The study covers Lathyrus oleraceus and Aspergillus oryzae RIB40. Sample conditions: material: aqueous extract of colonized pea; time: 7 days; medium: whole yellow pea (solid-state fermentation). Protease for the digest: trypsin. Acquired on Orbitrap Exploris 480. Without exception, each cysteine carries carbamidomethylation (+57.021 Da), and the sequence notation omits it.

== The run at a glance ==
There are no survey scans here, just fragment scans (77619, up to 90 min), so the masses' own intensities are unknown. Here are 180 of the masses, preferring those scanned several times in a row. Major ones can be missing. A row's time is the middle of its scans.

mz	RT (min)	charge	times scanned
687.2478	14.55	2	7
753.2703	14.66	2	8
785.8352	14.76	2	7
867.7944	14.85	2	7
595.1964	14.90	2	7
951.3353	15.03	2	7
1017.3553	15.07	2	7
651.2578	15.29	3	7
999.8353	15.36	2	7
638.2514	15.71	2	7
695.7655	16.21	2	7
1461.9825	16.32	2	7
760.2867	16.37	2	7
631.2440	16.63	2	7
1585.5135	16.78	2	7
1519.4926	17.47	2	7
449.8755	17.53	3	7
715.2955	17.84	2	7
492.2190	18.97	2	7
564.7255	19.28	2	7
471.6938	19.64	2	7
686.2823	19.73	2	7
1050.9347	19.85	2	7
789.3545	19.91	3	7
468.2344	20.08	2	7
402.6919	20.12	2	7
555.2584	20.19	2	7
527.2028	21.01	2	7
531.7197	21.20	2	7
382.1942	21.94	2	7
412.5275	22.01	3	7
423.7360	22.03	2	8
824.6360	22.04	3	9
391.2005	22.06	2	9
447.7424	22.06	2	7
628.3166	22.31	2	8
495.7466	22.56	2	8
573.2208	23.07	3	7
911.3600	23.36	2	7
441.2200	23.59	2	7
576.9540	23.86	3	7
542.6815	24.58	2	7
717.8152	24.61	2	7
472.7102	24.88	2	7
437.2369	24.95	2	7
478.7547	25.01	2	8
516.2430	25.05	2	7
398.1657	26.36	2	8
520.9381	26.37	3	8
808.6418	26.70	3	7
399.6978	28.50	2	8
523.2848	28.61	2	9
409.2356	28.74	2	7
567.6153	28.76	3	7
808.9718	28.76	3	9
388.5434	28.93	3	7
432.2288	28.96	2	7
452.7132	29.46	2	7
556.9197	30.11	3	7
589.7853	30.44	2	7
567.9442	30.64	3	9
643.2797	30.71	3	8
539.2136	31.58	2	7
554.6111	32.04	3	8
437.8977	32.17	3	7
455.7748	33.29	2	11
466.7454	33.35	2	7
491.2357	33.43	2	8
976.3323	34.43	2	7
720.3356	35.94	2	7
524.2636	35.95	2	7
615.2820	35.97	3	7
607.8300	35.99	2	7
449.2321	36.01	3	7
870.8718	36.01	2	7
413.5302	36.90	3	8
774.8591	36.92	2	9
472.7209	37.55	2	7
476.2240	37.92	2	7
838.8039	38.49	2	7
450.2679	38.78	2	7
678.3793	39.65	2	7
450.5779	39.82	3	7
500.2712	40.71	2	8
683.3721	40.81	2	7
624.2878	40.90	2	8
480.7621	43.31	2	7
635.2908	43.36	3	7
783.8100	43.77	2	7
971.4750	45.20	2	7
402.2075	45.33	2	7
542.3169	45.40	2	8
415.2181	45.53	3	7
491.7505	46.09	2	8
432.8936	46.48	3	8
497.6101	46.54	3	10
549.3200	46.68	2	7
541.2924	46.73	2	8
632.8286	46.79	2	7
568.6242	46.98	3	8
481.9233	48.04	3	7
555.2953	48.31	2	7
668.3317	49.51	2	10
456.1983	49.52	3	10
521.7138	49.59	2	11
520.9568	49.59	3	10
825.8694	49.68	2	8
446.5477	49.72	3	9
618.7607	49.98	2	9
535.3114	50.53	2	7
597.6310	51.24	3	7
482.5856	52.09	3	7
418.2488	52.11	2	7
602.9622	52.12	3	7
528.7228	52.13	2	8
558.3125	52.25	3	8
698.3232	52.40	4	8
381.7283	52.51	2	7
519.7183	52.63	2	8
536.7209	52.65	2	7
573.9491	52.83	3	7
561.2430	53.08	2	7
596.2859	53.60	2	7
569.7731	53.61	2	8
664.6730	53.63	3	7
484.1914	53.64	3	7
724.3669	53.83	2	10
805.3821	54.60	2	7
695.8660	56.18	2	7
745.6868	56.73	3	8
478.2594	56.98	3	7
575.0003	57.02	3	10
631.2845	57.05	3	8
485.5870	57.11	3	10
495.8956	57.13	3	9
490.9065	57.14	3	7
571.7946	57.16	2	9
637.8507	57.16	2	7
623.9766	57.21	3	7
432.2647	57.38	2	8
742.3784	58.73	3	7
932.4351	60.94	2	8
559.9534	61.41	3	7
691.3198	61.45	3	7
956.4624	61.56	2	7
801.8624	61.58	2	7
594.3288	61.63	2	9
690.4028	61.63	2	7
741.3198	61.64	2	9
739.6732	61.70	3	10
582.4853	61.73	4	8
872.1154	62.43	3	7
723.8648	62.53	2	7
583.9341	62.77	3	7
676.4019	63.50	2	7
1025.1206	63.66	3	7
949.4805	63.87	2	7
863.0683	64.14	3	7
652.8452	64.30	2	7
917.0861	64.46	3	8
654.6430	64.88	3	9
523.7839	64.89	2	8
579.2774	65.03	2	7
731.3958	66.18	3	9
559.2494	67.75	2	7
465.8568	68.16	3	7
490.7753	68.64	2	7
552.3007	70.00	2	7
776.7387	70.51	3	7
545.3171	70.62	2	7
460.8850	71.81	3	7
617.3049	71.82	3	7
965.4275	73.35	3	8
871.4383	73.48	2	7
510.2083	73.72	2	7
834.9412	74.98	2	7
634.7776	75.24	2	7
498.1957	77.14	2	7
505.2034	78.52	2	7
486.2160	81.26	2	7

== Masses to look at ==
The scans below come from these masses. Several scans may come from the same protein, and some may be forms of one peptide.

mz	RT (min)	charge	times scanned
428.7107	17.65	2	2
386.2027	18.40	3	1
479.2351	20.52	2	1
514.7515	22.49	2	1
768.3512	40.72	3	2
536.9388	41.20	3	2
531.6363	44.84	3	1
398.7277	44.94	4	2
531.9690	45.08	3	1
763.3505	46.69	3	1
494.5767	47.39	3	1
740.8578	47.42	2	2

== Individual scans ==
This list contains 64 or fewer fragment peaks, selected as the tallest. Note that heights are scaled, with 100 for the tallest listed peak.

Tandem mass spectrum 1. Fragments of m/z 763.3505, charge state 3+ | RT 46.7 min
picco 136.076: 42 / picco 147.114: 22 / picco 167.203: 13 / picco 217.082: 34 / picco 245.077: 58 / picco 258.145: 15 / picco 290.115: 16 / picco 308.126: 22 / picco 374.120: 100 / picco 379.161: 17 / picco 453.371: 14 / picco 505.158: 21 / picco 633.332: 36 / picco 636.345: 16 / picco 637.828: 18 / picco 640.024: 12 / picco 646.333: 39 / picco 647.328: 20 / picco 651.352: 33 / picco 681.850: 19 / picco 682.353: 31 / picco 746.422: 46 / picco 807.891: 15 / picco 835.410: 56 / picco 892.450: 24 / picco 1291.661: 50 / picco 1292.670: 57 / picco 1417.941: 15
Sequence: DEEMLGSYAPNTTDKPVYEK selected as M+1 (90%)
Fragment matches: 147.114 -> y1; 1291.661 -> y11; 646.333 -> y11++; 681.850 -> y12++; 835.410 -> y15++; 245.077 -> b2; 374.120 -> b3; 505.158 -> b4; 258.145 -> y2-H2O; 217.082 -> a2; 290.115 -> int. GSY-H2O; 308.126 -> int. GSY; 379.161 -> int. GSYA; 136.076 -> imm. Y; 682.353 -> y12++ iso1; 1292.670 -> y11 iso1

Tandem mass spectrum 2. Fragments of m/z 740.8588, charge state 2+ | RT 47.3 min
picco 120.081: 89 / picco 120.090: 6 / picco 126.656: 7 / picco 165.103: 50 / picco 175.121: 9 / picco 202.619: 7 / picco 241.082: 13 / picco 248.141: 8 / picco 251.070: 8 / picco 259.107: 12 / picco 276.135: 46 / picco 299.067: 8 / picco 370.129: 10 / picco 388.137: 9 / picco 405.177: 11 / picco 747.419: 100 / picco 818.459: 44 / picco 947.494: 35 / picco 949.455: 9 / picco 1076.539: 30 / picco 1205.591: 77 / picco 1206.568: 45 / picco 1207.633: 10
Sequence: FQEEEAPSGFIAR (99%)
Fragment matches: 175.121 -> y1; 747.419 -> y7; 818.459 -> y8; 947.494 -> y9; 1076.539 -> y10; 1205.591 -> y11; 276.135 -> b2; 405.177 -> b3; 259.107 -> b2-NH3; 248.141 -> a2; 388.137 -> int. EEE; 120.081 -> imm. F

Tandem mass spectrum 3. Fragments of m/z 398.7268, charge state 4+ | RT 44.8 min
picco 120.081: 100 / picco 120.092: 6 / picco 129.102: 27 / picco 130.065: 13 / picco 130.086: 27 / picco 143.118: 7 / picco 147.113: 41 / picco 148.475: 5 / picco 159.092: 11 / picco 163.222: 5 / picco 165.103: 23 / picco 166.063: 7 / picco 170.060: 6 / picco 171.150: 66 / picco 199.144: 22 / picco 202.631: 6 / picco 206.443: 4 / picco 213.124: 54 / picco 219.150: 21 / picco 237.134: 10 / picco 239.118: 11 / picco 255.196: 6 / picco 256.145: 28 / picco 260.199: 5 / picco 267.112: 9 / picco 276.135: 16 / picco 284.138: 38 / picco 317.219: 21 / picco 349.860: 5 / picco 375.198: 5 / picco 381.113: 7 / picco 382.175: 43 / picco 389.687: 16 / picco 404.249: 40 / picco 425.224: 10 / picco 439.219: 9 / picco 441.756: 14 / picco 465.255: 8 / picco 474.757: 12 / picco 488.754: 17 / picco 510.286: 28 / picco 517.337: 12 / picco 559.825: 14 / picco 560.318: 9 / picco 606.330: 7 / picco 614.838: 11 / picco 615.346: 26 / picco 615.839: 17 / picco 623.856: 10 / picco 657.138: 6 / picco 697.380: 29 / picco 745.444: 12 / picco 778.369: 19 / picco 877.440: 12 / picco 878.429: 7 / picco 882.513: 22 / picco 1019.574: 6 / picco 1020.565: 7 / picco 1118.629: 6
Sequence: VVFQVHHEVLSGLK (99%)
Fragment matches: 147.113 -> y1; 260.199 -> y2; 317.219 -> y3; 404.249 -> y4; 202.631 -> y4++; 517.337 -> y5; 745.444 -> y7; 882.513 -> y8; 441.756 -> y8++; 1019.574 -> y9; 510.286 -> y9++; 1118.629 -> y10; 559.825 -> y10++; 623.856 -> y11++; 697.380 -> y12++; 465.255 -> y12+++; 199.144 -> b2; 488.754 -> b8++; 129.102 -> y1-H2O; 130.086 -> y1-NH3; 614.838 -> y11-H2O++; 615.346 -> y11-NH3++; 171.150 -> a2; 237.134 -> int. VH; 276.135 -> int. FQ; 120.081 -> imm. F

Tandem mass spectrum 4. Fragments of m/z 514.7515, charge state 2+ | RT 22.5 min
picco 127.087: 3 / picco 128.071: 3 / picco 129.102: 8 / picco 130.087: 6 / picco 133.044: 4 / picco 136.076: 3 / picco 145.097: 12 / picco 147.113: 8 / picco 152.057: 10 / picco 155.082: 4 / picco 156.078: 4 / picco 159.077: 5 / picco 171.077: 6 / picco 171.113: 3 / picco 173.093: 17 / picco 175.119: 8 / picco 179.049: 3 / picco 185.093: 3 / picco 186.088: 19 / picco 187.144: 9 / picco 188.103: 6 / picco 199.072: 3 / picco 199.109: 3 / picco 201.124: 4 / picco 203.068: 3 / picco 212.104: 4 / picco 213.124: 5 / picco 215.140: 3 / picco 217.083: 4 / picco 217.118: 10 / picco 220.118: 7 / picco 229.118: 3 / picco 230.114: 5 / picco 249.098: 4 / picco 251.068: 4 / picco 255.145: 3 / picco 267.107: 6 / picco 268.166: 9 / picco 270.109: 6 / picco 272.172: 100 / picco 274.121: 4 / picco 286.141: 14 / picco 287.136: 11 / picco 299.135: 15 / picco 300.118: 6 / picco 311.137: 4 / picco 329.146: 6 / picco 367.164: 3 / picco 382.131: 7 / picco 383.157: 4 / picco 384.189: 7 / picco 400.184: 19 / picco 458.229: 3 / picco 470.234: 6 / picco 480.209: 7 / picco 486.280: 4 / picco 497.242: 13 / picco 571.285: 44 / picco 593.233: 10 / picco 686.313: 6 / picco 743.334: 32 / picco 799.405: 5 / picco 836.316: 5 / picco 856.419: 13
Sequence: ATIGDPSDPR (99%)
Fragment matches: 175.119 -> y1; 272.172 -> y2; 571.285 -> y5; 686.313 -> y6; 743.334 -> y7; 856.419 -> y8; 173.093 -> b2; 458.229 -> b5; 255.145 -> y2-NH3; 470.234 -> y9-H2O++; 155.082 -> b2-H2O; 268.166 -> b3-H2O; 145.097 -> a2; 171.113 -> int. IG; 185.093 -> int. PS; 187.144 -> int. TI-CO; 203.068 -> int. SD; 215.140 -> int. TI; 270.109 -> int. GDP; 286.141 -> int. IGD; 300.118 -> int. DPS

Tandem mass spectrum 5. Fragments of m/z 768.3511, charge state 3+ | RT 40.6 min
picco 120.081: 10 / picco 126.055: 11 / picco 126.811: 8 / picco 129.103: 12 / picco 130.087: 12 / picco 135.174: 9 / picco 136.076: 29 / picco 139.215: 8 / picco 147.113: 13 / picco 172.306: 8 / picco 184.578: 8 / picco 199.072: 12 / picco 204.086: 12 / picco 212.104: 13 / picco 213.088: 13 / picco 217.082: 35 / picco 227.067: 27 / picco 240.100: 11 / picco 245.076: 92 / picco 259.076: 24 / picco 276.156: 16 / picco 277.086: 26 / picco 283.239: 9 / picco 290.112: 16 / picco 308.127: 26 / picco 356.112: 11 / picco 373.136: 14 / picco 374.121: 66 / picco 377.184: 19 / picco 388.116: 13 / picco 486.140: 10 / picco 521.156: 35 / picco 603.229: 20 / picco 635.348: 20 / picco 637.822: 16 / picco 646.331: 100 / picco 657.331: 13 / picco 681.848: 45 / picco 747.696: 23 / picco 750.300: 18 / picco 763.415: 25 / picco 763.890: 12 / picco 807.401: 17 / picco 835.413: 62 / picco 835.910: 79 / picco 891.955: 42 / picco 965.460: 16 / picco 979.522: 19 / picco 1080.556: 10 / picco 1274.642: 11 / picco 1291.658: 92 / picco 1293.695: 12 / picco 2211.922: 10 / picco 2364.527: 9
Sequence: DEEM[+15.9949]LGSYAPNTTDKPVYEK (99%)
Fragment matches: 147.113 -> y1; 276.156 -> y2; 635.348 -> y5; 979.522 -> y8; 1080.556 -> y9; 1291.658 -> y11; 646.331 -> y11++; 681.848 -> y12++; 835.413 -> y15++; 891.955 -> y16++; 965.460 -> y17++; 245.076 -> b2; 374.121 -> b3; 521.156 -> b4; 129.103 -> y1-H2O; 130.087 -> y1-NH3; 1274.642 -> y11-NH3; 637.822 -> y11-NH3++; 227.067 -> b2-H2O; 356.112 -> b3-H2O; 217.082 -> a2; 212.104 -> int. PN; 259.076 -> int. EM[+15.9949]-H2O; 277.086 -> int. EM[+15.9949]; 290.112 -> int. GSY-H2O; 308.127 -> int. GSY; 136.076 -> imm. Y; 835.910 -> y15++ iso1

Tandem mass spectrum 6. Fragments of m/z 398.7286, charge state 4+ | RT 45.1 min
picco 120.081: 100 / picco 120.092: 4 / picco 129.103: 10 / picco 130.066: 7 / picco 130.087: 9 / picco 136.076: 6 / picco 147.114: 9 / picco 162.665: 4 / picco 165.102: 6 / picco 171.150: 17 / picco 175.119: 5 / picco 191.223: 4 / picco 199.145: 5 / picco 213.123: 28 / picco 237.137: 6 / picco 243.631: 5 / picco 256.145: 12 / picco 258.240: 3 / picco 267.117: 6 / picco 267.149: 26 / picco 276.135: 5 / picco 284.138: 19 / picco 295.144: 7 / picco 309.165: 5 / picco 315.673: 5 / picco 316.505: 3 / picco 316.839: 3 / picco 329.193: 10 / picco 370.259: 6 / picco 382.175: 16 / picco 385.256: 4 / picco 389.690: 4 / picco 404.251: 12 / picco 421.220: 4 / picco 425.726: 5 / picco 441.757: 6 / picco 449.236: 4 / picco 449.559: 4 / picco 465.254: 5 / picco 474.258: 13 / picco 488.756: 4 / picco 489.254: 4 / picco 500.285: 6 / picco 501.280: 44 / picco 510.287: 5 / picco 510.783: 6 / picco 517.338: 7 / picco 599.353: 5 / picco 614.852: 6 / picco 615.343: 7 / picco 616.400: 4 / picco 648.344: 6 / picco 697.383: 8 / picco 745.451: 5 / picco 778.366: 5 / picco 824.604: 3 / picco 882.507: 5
The same precursor as scan 3 and at about the same time. Recurring here: scan 3's y4, y5, y7, y8, y8++, y9++, y12++ and y12+++.
Sequence: VVFQVHHEVLSGLK (99%)
Fragment matches: 147.114 -> y1; 404.251 -> y4; 517.338 -> y5; 616.400 -> y6; 745.451 -> y7; 882.507 -> y8; 441.757 -> y8++; 510.287 -> y9++; 697.383 -> y12++; 465.254 -> y12+++; 199.145 -> b2; 488.756 -> b8++; 129.103 -> y1-H2O; 130.087 -> y1-NH3; 501.280 -> y9-H2O++; 614.852 -> y11-H2O++; 615.343 -> y11-NH3++; 171.150 -> a2; 237.137 -> int. VH; 276.135 -> int. FQ; 120.081 -> imm. F; 489.254 -> b8++ iso1

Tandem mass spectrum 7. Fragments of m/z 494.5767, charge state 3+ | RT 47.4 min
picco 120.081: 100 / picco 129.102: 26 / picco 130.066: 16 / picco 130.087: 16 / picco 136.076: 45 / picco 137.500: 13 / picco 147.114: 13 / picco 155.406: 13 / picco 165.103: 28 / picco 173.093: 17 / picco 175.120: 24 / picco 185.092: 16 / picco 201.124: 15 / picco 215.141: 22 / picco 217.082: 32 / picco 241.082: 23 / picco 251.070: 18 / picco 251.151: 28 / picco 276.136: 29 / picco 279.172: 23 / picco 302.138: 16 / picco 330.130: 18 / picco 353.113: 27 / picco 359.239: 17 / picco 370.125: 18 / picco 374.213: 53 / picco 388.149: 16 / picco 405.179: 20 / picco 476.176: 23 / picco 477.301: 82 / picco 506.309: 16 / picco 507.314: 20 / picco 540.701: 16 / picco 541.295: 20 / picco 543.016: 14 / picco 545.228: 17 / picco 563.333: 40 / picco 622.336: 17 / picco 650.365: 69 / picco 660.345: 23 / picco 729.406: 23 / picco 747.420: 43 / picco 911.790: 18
Sequence: FQEEEAPSGFIAR selected as M+1 (99%)
Fragment matches: 175.120 -> y1; 359.239 -> y3; 506.309 -> y4; 563.333 -> y5; 650.365 -> y6; 747.420 -> y7; 374.213 -> y7++; 276.136 -> b2; 405.179 -> b3; 729.406 -> y7-H2O; 388.149 -> b3-NH3; 330.130 -> int. EEA; 120.081 -> imm. F; 507.314 -> y4 iso1

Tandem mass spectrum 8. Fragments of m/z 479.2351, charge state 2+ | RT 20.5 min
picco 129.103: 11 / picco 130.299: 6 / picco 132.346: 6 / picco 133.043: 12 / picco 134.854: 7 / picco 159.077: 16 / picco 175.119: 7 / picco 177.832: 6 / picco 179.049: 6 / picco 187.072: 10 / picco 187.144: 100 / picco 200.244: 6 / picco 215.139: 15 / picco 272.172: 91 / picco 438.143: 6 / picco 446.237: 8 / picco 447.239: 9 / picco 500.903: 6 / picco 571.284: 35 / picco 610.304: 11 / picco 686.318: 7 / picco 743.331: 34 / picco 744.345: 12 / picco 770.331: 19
Relative to scan 4, this peptide measures about 71.03 Da lighter. The peaks in common include that scan's y1, y2, y5, y6 and y7.
Sequence: TIGDPSDPR (99%)
Fragment matches: 175.119 -> y1; 272.172 -> y2; 571.284 -> y5; 686.318 -> y6; 743.331 -> y7; 215.139 -> b2; 187.144 -> a2

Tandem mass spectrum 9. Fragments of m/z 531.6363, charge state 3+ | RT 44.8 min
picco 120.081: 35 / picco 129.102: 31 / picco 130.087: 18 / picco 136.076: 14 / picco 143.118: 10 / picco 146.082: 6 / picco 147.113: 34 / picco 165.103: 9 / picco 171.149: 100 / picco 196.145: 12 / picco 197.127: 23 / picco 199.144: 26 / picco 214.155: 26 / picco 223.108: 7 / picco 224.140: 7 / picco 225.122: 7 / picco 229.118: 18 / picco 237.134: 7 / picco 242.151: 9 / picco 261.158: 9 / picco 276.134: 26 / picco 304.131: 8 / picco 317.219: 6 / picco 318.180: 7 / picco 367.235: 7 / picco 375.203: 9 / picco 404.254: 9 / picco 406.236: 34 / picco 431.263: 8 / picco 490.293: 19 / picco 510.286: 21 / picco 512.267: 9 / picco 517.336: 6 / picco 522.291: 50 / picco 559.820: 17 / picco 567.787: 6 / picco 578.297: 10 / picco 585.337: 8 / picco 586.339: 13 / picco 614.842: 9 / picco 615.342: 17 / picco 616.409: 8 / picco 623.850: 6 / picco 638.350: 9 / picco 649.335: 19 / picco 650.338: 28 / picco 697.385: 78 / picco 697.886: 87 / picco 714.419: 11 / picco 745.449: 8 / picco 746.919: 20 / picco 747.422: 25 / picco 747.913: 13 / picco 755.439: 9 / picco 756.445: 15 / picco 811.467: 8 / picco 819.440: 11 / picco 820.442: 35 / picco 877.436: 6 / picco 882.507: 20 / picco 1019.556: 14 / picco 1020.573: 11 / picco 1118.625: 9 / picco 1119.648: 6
Sequence: VVFQVHHEVLSGLK selected as M+1 (99%)
Fragment matches: 147.113 -> y1; 317.219 -> y3; 404.254 -> y4; 517.336 -> y5; 616.409 -> y6; 745.449 -> y7; 882.507 -> y8; 1019.556 -> y9; 510.286 -> y9++; 1118.625 -> y10; 559.820 -> y10++; 623.850 -> y11++; 697.385 -> y12++; 746.919 -> y13++; 199.144 -> b2; 638.350 -> b11++; 129.102 -> y1-H2O; 130.087 -> y1-NH3; 614.842 -> y11-H2O++; 615.342 -> y11-NH3++; 171.149 -> a2; 229.118 -> int. EV; 237.134 -> int. VH; 276.134 -> int. FQ; 375.203 -> int. VFQ; 512.267 -> int. FQVH; 120.081 -> imm. F; 697.886 -> y12++ iso1; 747.422 -> y13++ iso1

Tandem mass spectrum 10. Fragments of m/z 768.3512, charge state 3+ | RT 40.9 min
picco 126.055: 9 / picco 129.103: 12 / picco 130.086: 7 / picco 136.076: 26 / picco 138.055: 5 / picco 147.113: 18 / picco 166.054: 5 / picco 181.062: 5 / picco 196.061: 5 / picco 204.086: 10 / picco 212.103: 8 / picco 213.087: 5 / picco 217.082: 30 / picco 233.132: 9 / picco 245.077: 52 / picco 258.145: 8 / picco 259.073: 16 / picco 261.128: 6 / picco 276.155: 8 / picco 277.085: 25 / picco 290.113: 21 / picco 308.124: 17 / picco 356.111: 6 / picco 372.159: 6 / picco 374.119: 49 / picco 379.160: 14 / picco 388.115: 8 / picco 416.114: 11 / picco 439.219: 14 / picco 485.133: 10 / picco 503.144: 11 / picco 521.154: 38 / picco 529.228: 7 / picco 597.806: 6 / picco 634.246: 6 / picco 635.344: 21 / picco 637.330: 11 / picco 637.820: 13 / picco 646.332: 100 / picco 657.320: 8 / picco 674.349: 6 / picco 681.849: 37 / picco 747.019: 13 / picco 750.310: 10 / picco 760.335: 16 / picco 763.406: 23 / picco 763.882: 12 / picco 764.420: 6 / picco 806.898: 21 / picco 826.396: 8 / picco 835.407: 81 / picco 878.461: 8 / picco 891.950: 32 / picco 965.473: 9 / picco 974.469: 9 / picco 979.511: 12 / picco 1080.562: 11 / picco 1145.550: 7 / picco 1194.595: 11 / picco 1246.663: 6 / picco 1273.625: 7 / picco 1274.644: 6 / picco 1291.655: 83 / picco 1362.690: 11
Same precursor as scan 5 and at about the same time. The peaks in common include scan 5's y8, y9, y11, y11++, y12++, y15++, y16++ and y17++.
Sequence: DEEM[+15.9949]LGSYAPNTTDKPVYEK (99%)
Fragment matches: 147.113 -> y1; 276.155 -> y2; 439.219 -> y3; 635.344 -> y5; 878.461 -> y7; 979.511 -> y8; 1080.562 -> y9; 1194.595 -> y10; 597.806 -> y10++; 1291.655 -> y11; 646.332 -> y11++; 1362.690 -> y12; 681.849 -> y12++; 806.898 -> y14++; 835.407 -> y15++; 891.950 -> y16++; 965.473 -> y17++; 245.077 -> b2; 374.119 -> b3; 521.154 -> b4; 634.246 -> b5; 129.103 -> y1-H2O; 130.086 -> y1-NH3; 258.145 -> y2-H2O; 637.330 -> y11-H2O++; 637.820 -> y11-NH3++; 826.396 -> y15-H2O++; 356.111 -> b3-H2O; 503.144 -> b4-H2O; 217.082 -> a2; 747.019 -> parent-CH4SO+++; 212.103 -> int. PN; 233.132 -> int. M[+15.9949]L-CO; 259.073 -> int. EM[+15.9949]-H2O; 261.128 -> int. M[+15.9949]L; 277.085 -> int. EM[+15.9949]; 290.113 -> int. GSY-H2O; 308.124 -> int. GSY; 379.160 -> int. GSYA; 529.228 -> int. PNTTD; 657.320 -> int. PNTTDK; 136.076 -> imm. Y

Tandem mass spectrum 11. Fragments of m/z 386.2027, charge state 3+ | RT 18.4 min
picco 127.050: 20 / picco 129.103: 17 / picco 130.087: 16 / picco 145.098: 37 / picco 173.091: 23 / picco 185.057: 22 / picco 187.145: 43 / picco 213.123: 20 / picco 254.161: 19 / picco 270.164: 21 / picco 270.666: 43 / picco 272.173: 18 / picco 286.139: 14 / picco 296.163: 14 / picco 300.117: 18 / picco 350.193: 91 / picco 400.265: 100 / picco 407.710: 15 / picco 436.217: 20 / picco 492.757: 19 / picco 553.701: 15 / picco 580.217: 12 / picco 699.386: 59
Relative to scan 4, this peptide measures about 128.10 Da heavier. Recurring here: that scan's b2. Shifted by that mass: scan 4's y2 to 400.265 (y3 here), y5 to 699.386 (y6 here).
Sequence: ATIGDPSDPRK (99%)
Fragment matches: 400.265 -> y3; 699.386 -> y6; 350.193 -> y6++; 407.710 -> y7++; 436.217 -> y8++; 492.757 -> y9++; 173.091 -> b2; 129.103 -> y1-H2O; 130.087 -> y1-NH3; 145.098 -> a2; 254.161 -> int. PR; 286.139 -> int. IGD; 300.117 -> int. DPS

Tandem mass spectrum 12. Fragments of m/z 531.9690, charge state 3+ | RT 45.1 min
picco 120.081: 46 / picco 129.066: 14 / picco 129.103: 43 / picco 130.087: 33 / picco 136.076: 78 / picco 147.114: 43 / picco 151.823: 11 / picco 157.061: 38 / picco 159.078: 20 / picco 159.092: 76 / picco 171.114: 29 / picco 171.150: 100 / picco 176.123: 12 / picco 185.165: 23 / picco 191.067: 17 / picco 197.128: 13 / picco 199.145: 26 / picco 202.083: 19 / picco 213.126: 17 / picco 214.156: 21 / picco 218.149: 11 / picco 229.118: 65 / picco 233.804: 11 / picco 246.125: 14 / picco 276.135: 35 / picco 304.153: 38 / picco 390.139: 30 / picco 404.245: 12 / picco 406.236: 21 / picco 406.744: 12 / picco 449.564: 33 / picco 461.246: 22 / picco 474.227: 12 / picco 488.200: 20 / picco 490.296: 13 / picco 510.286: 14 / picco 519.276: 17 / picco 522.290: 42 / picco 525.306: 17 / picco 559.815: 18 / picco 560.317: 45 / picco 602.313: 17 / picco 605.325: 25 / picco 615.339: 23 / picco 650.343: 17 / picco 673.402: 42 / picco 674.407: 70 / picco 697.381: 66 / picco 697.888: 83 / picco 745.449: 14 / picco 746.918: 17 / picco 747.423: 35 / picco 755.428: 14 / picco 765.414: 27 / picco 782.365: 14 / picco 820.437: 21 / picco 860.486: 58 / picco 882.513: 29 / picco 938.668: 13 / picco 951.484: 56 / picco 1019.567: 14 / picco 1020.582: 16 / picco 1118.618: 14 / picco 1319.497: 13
Sequence: VVFQVHHEVLSGLK selected as M+2 (99%)
Fragment matches: 147.114 -> y1; 404.245 -> y4; 745.449 -> y7; 882.513 -> y8; 1019.567 -> y9; 510.286 -> y9++; 1118.618 -> y10; 559.815 -> y10++; 697.381 -> y12++; 746.918 -> y13++; 199.145 -> b2; 129.103 -> y1-H2O; 130.087 -> y1-NH3; 615.339 -> y11-NH3++; 171.150 -> a2; 525.306 -> parent-H2O+++; 120.081 -> imm. F; 560.317 -> y10++ iso1; 697.888 -> y12++ iso1; 747.423 -> y13++ iso1

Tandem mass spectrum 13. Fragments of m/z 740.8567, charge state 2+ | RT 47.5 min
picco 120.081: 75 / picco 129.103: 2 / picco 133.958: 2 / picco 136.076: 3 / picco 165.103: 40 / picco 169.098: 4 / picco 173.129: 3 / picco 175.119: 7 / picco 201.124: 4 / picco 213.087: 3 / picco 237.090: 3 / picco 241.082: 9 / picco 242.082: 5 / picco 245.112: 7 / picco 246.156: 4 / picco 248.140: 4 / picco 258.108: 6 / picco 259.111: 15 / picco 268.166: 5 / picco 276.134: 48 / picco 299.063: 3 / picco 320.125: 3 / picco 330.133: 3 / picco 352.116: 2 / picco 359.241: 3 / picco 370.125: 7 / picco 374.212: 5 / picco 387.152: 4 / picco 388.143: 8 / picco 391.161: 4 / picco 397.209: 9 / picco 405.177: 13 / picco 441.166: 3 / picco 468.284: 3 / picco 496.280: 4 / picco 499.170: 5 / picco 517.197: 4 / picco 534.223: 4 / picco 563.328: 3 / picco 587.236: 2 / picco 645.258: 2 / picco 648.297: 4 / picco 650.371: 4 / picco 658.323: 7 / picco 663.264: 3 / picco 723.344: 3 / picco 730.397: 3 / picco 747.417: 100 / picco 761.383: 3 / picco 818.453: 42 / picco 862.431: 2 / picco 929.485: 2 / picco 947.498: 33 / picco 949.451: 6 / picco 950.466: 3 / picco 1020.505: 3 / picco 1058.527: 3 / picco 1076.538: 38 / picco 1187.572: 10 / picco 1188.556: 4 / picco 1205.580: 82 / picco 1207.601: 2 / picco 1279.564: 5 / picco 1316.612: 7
Same precursor as scan 2 and at about the same time. Shared peaks include scan 2's b2, b3, y1, y7, y8, y9, y10 and y11.
Sequence: FQEEEAPSGFIAR (99%)
Fragment matches: 175.119 -> y1; 246.156 -> y2; 359.241 -> y3; 563.328 -> y5; 747.417 -> y7; 374.212 -> y7++; 818.453 -> y8; 947.498 -> y9; 1076.538 -> y10; 1205.580 -> y11; 276.134 -> b2; 405.177 -> b3; 534.223 -> b4; 663.264 -> b5; 929.485 -> y9-H2O; 1058.527 -> y10-H2O; 1187.572 -> y11-H2O; 1188.556 -> y11-NH3; 1316.612 -> y12-NH3; 658.323 -> y12-H2O++; 259.111 -> b2-NH3; 517.197 -> b4-NH3; 645.258 -> b5-H2O; 248.140 -> a2; 169.098 -> int. AP; 258.108 -> int. QE; 387.152 -> int. QEE; 120.081 -> imm. F

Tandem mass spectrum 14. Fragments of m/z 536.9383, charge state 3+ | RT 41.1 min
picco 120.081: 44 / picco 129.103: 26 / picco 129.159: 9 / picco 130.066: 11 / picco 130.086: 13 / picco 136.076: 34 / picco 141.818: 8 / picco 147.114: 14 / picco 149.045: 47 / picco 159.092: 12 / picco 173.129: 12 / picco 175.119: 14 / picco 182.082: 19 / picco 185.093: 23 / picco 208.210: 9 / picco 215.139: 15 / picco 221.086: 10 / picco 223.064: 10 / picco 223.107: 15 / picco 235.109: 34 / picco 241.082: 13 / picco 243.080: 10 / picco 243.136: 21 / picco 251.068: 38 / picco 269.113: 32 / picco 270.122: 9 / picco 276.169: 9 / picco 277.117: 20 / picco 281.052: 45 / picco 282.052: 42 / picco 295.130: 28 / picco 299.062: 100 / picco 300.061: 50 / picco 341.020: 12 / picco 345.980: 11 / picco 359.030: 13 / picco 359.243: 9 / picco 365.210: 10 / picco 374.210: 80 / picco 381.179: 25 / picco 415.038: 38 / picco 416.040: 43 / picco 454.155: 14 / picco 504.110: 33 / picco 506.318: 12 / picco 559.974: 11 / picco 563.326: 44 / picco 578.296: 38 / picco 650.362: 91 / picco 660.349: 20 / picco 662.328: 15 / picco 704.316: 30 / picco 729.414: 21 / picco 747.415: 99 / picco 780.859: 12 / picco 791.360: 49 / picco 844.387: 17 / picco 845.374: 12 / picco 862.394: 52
Relative to scan 13, the neutral mass is about 128.09 Da heavier. Shared peaks include that scan's y1, y3, y5, y7 and y7++. Shifted by that mass: that scan's b5 to 791.360 (b6 here).
Sequence: KFQEEEAPSGFIAR (99%)
Fragment matches: 175.119 -> y1; 359.243 -> y3; 506.318 -> y4; 563.326 -> y5; 650.362 -> y6; 747.415 -> y7; 374.210 -> y7++; 276.169 -> b2; 791.360 -> b6; 862.394 -> b7; 729.414 -> y7-H2O; 365.210 -> y7-H2O++; 844.387 -> b7-H2O; 845.374 -> b7-NH3; 120.081 -> imm. F

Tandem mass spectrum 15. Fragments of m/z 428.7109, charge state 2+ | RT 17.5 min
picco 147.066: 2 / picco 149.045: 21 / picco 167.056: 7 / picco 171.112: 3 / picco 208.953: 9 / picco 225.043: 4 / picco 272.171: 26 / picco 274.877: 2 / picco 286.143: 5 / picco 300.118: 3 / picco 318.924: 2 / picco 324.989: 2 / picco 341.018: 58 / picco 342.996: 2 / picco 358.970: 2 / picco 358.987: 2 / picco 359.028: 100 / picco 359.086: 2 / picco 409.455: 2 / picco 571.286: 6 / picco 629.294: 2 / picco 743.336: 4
Relative to scan 8, the neutral mass is about 101.05 Da lighter. The peaks in common include scan 8's y2, y5 and y7.
Sequence: IGDPSDPR (95%)
Fragment matches: 272.171 -> y2; 571.286 -> y5; 743.336 -> y7; 171.112 -> b2; 286.143 -> b3

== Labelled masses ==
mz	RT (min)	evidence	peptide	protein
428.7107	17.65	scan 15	IGDPSDPR	Rho GDP-dissociation inhibitor (Q2UEA4)
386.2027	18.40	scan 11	ATIGDPSDPRK	Rho GDP-dissociation inhibitor (Q2UEA4)
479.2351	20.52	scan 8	TIGDPSDPR	Rho GDP-dissociation inhibitor (Q2UEA4)
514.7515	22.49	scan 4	ATIGDPSDPR	Rho GDP-dissociation inhibitor (Q2UEA4)
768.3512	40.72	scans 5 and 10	DEEM[+15.9949]LGSYAPNTTDKPVYEK	Rho GDP-dissociation inhibitor (Q2UEA4)
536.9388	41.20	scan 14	KFQEEEAPSGFIAR	Rho GDP-dissociation inhibitor (Q2UEA4)
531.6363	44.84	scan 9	VVFQVHHEVLSGLK selected as M+1	Rho GDP-dissociation inhibitor (Q2UEA4)
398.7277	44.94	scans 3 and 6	VVFQVHHEVLSGLK	Rho GDP-dissociation inhibitor (Q2UEA4)
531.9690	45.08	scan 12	VVFQVHHEVLSGLK selected as M+2	Rho GDP-dissociation inhibitor (Q2UEA4)
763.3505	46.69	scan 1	DEEMLGSYAPNTTDKPVYEK selected as M+1	Rho GDP-dissociation inhibitor (Q2UEA4)
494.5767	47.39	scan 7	FQEEEAPSGFIAR selected as M+1	Rho GDP-dissociation inhibitor (Q2UEA4)
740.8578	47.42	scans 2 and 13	FQEEEAPSGFIAR	Rho GDP-dissociation inhibitor (Q2UEA4)

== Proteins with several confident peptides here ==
- Scans 1, 2, 3, 4, 5, 6, 7, 8, 9, 10, 11, 12, 13, 14 and 15: 8 peptides of Rho GDP-dissociation inhibitor (AO090026000700, Q2UEA4). These scans cover residues 69-79, 125-138 and 153-186 of its 216 residues.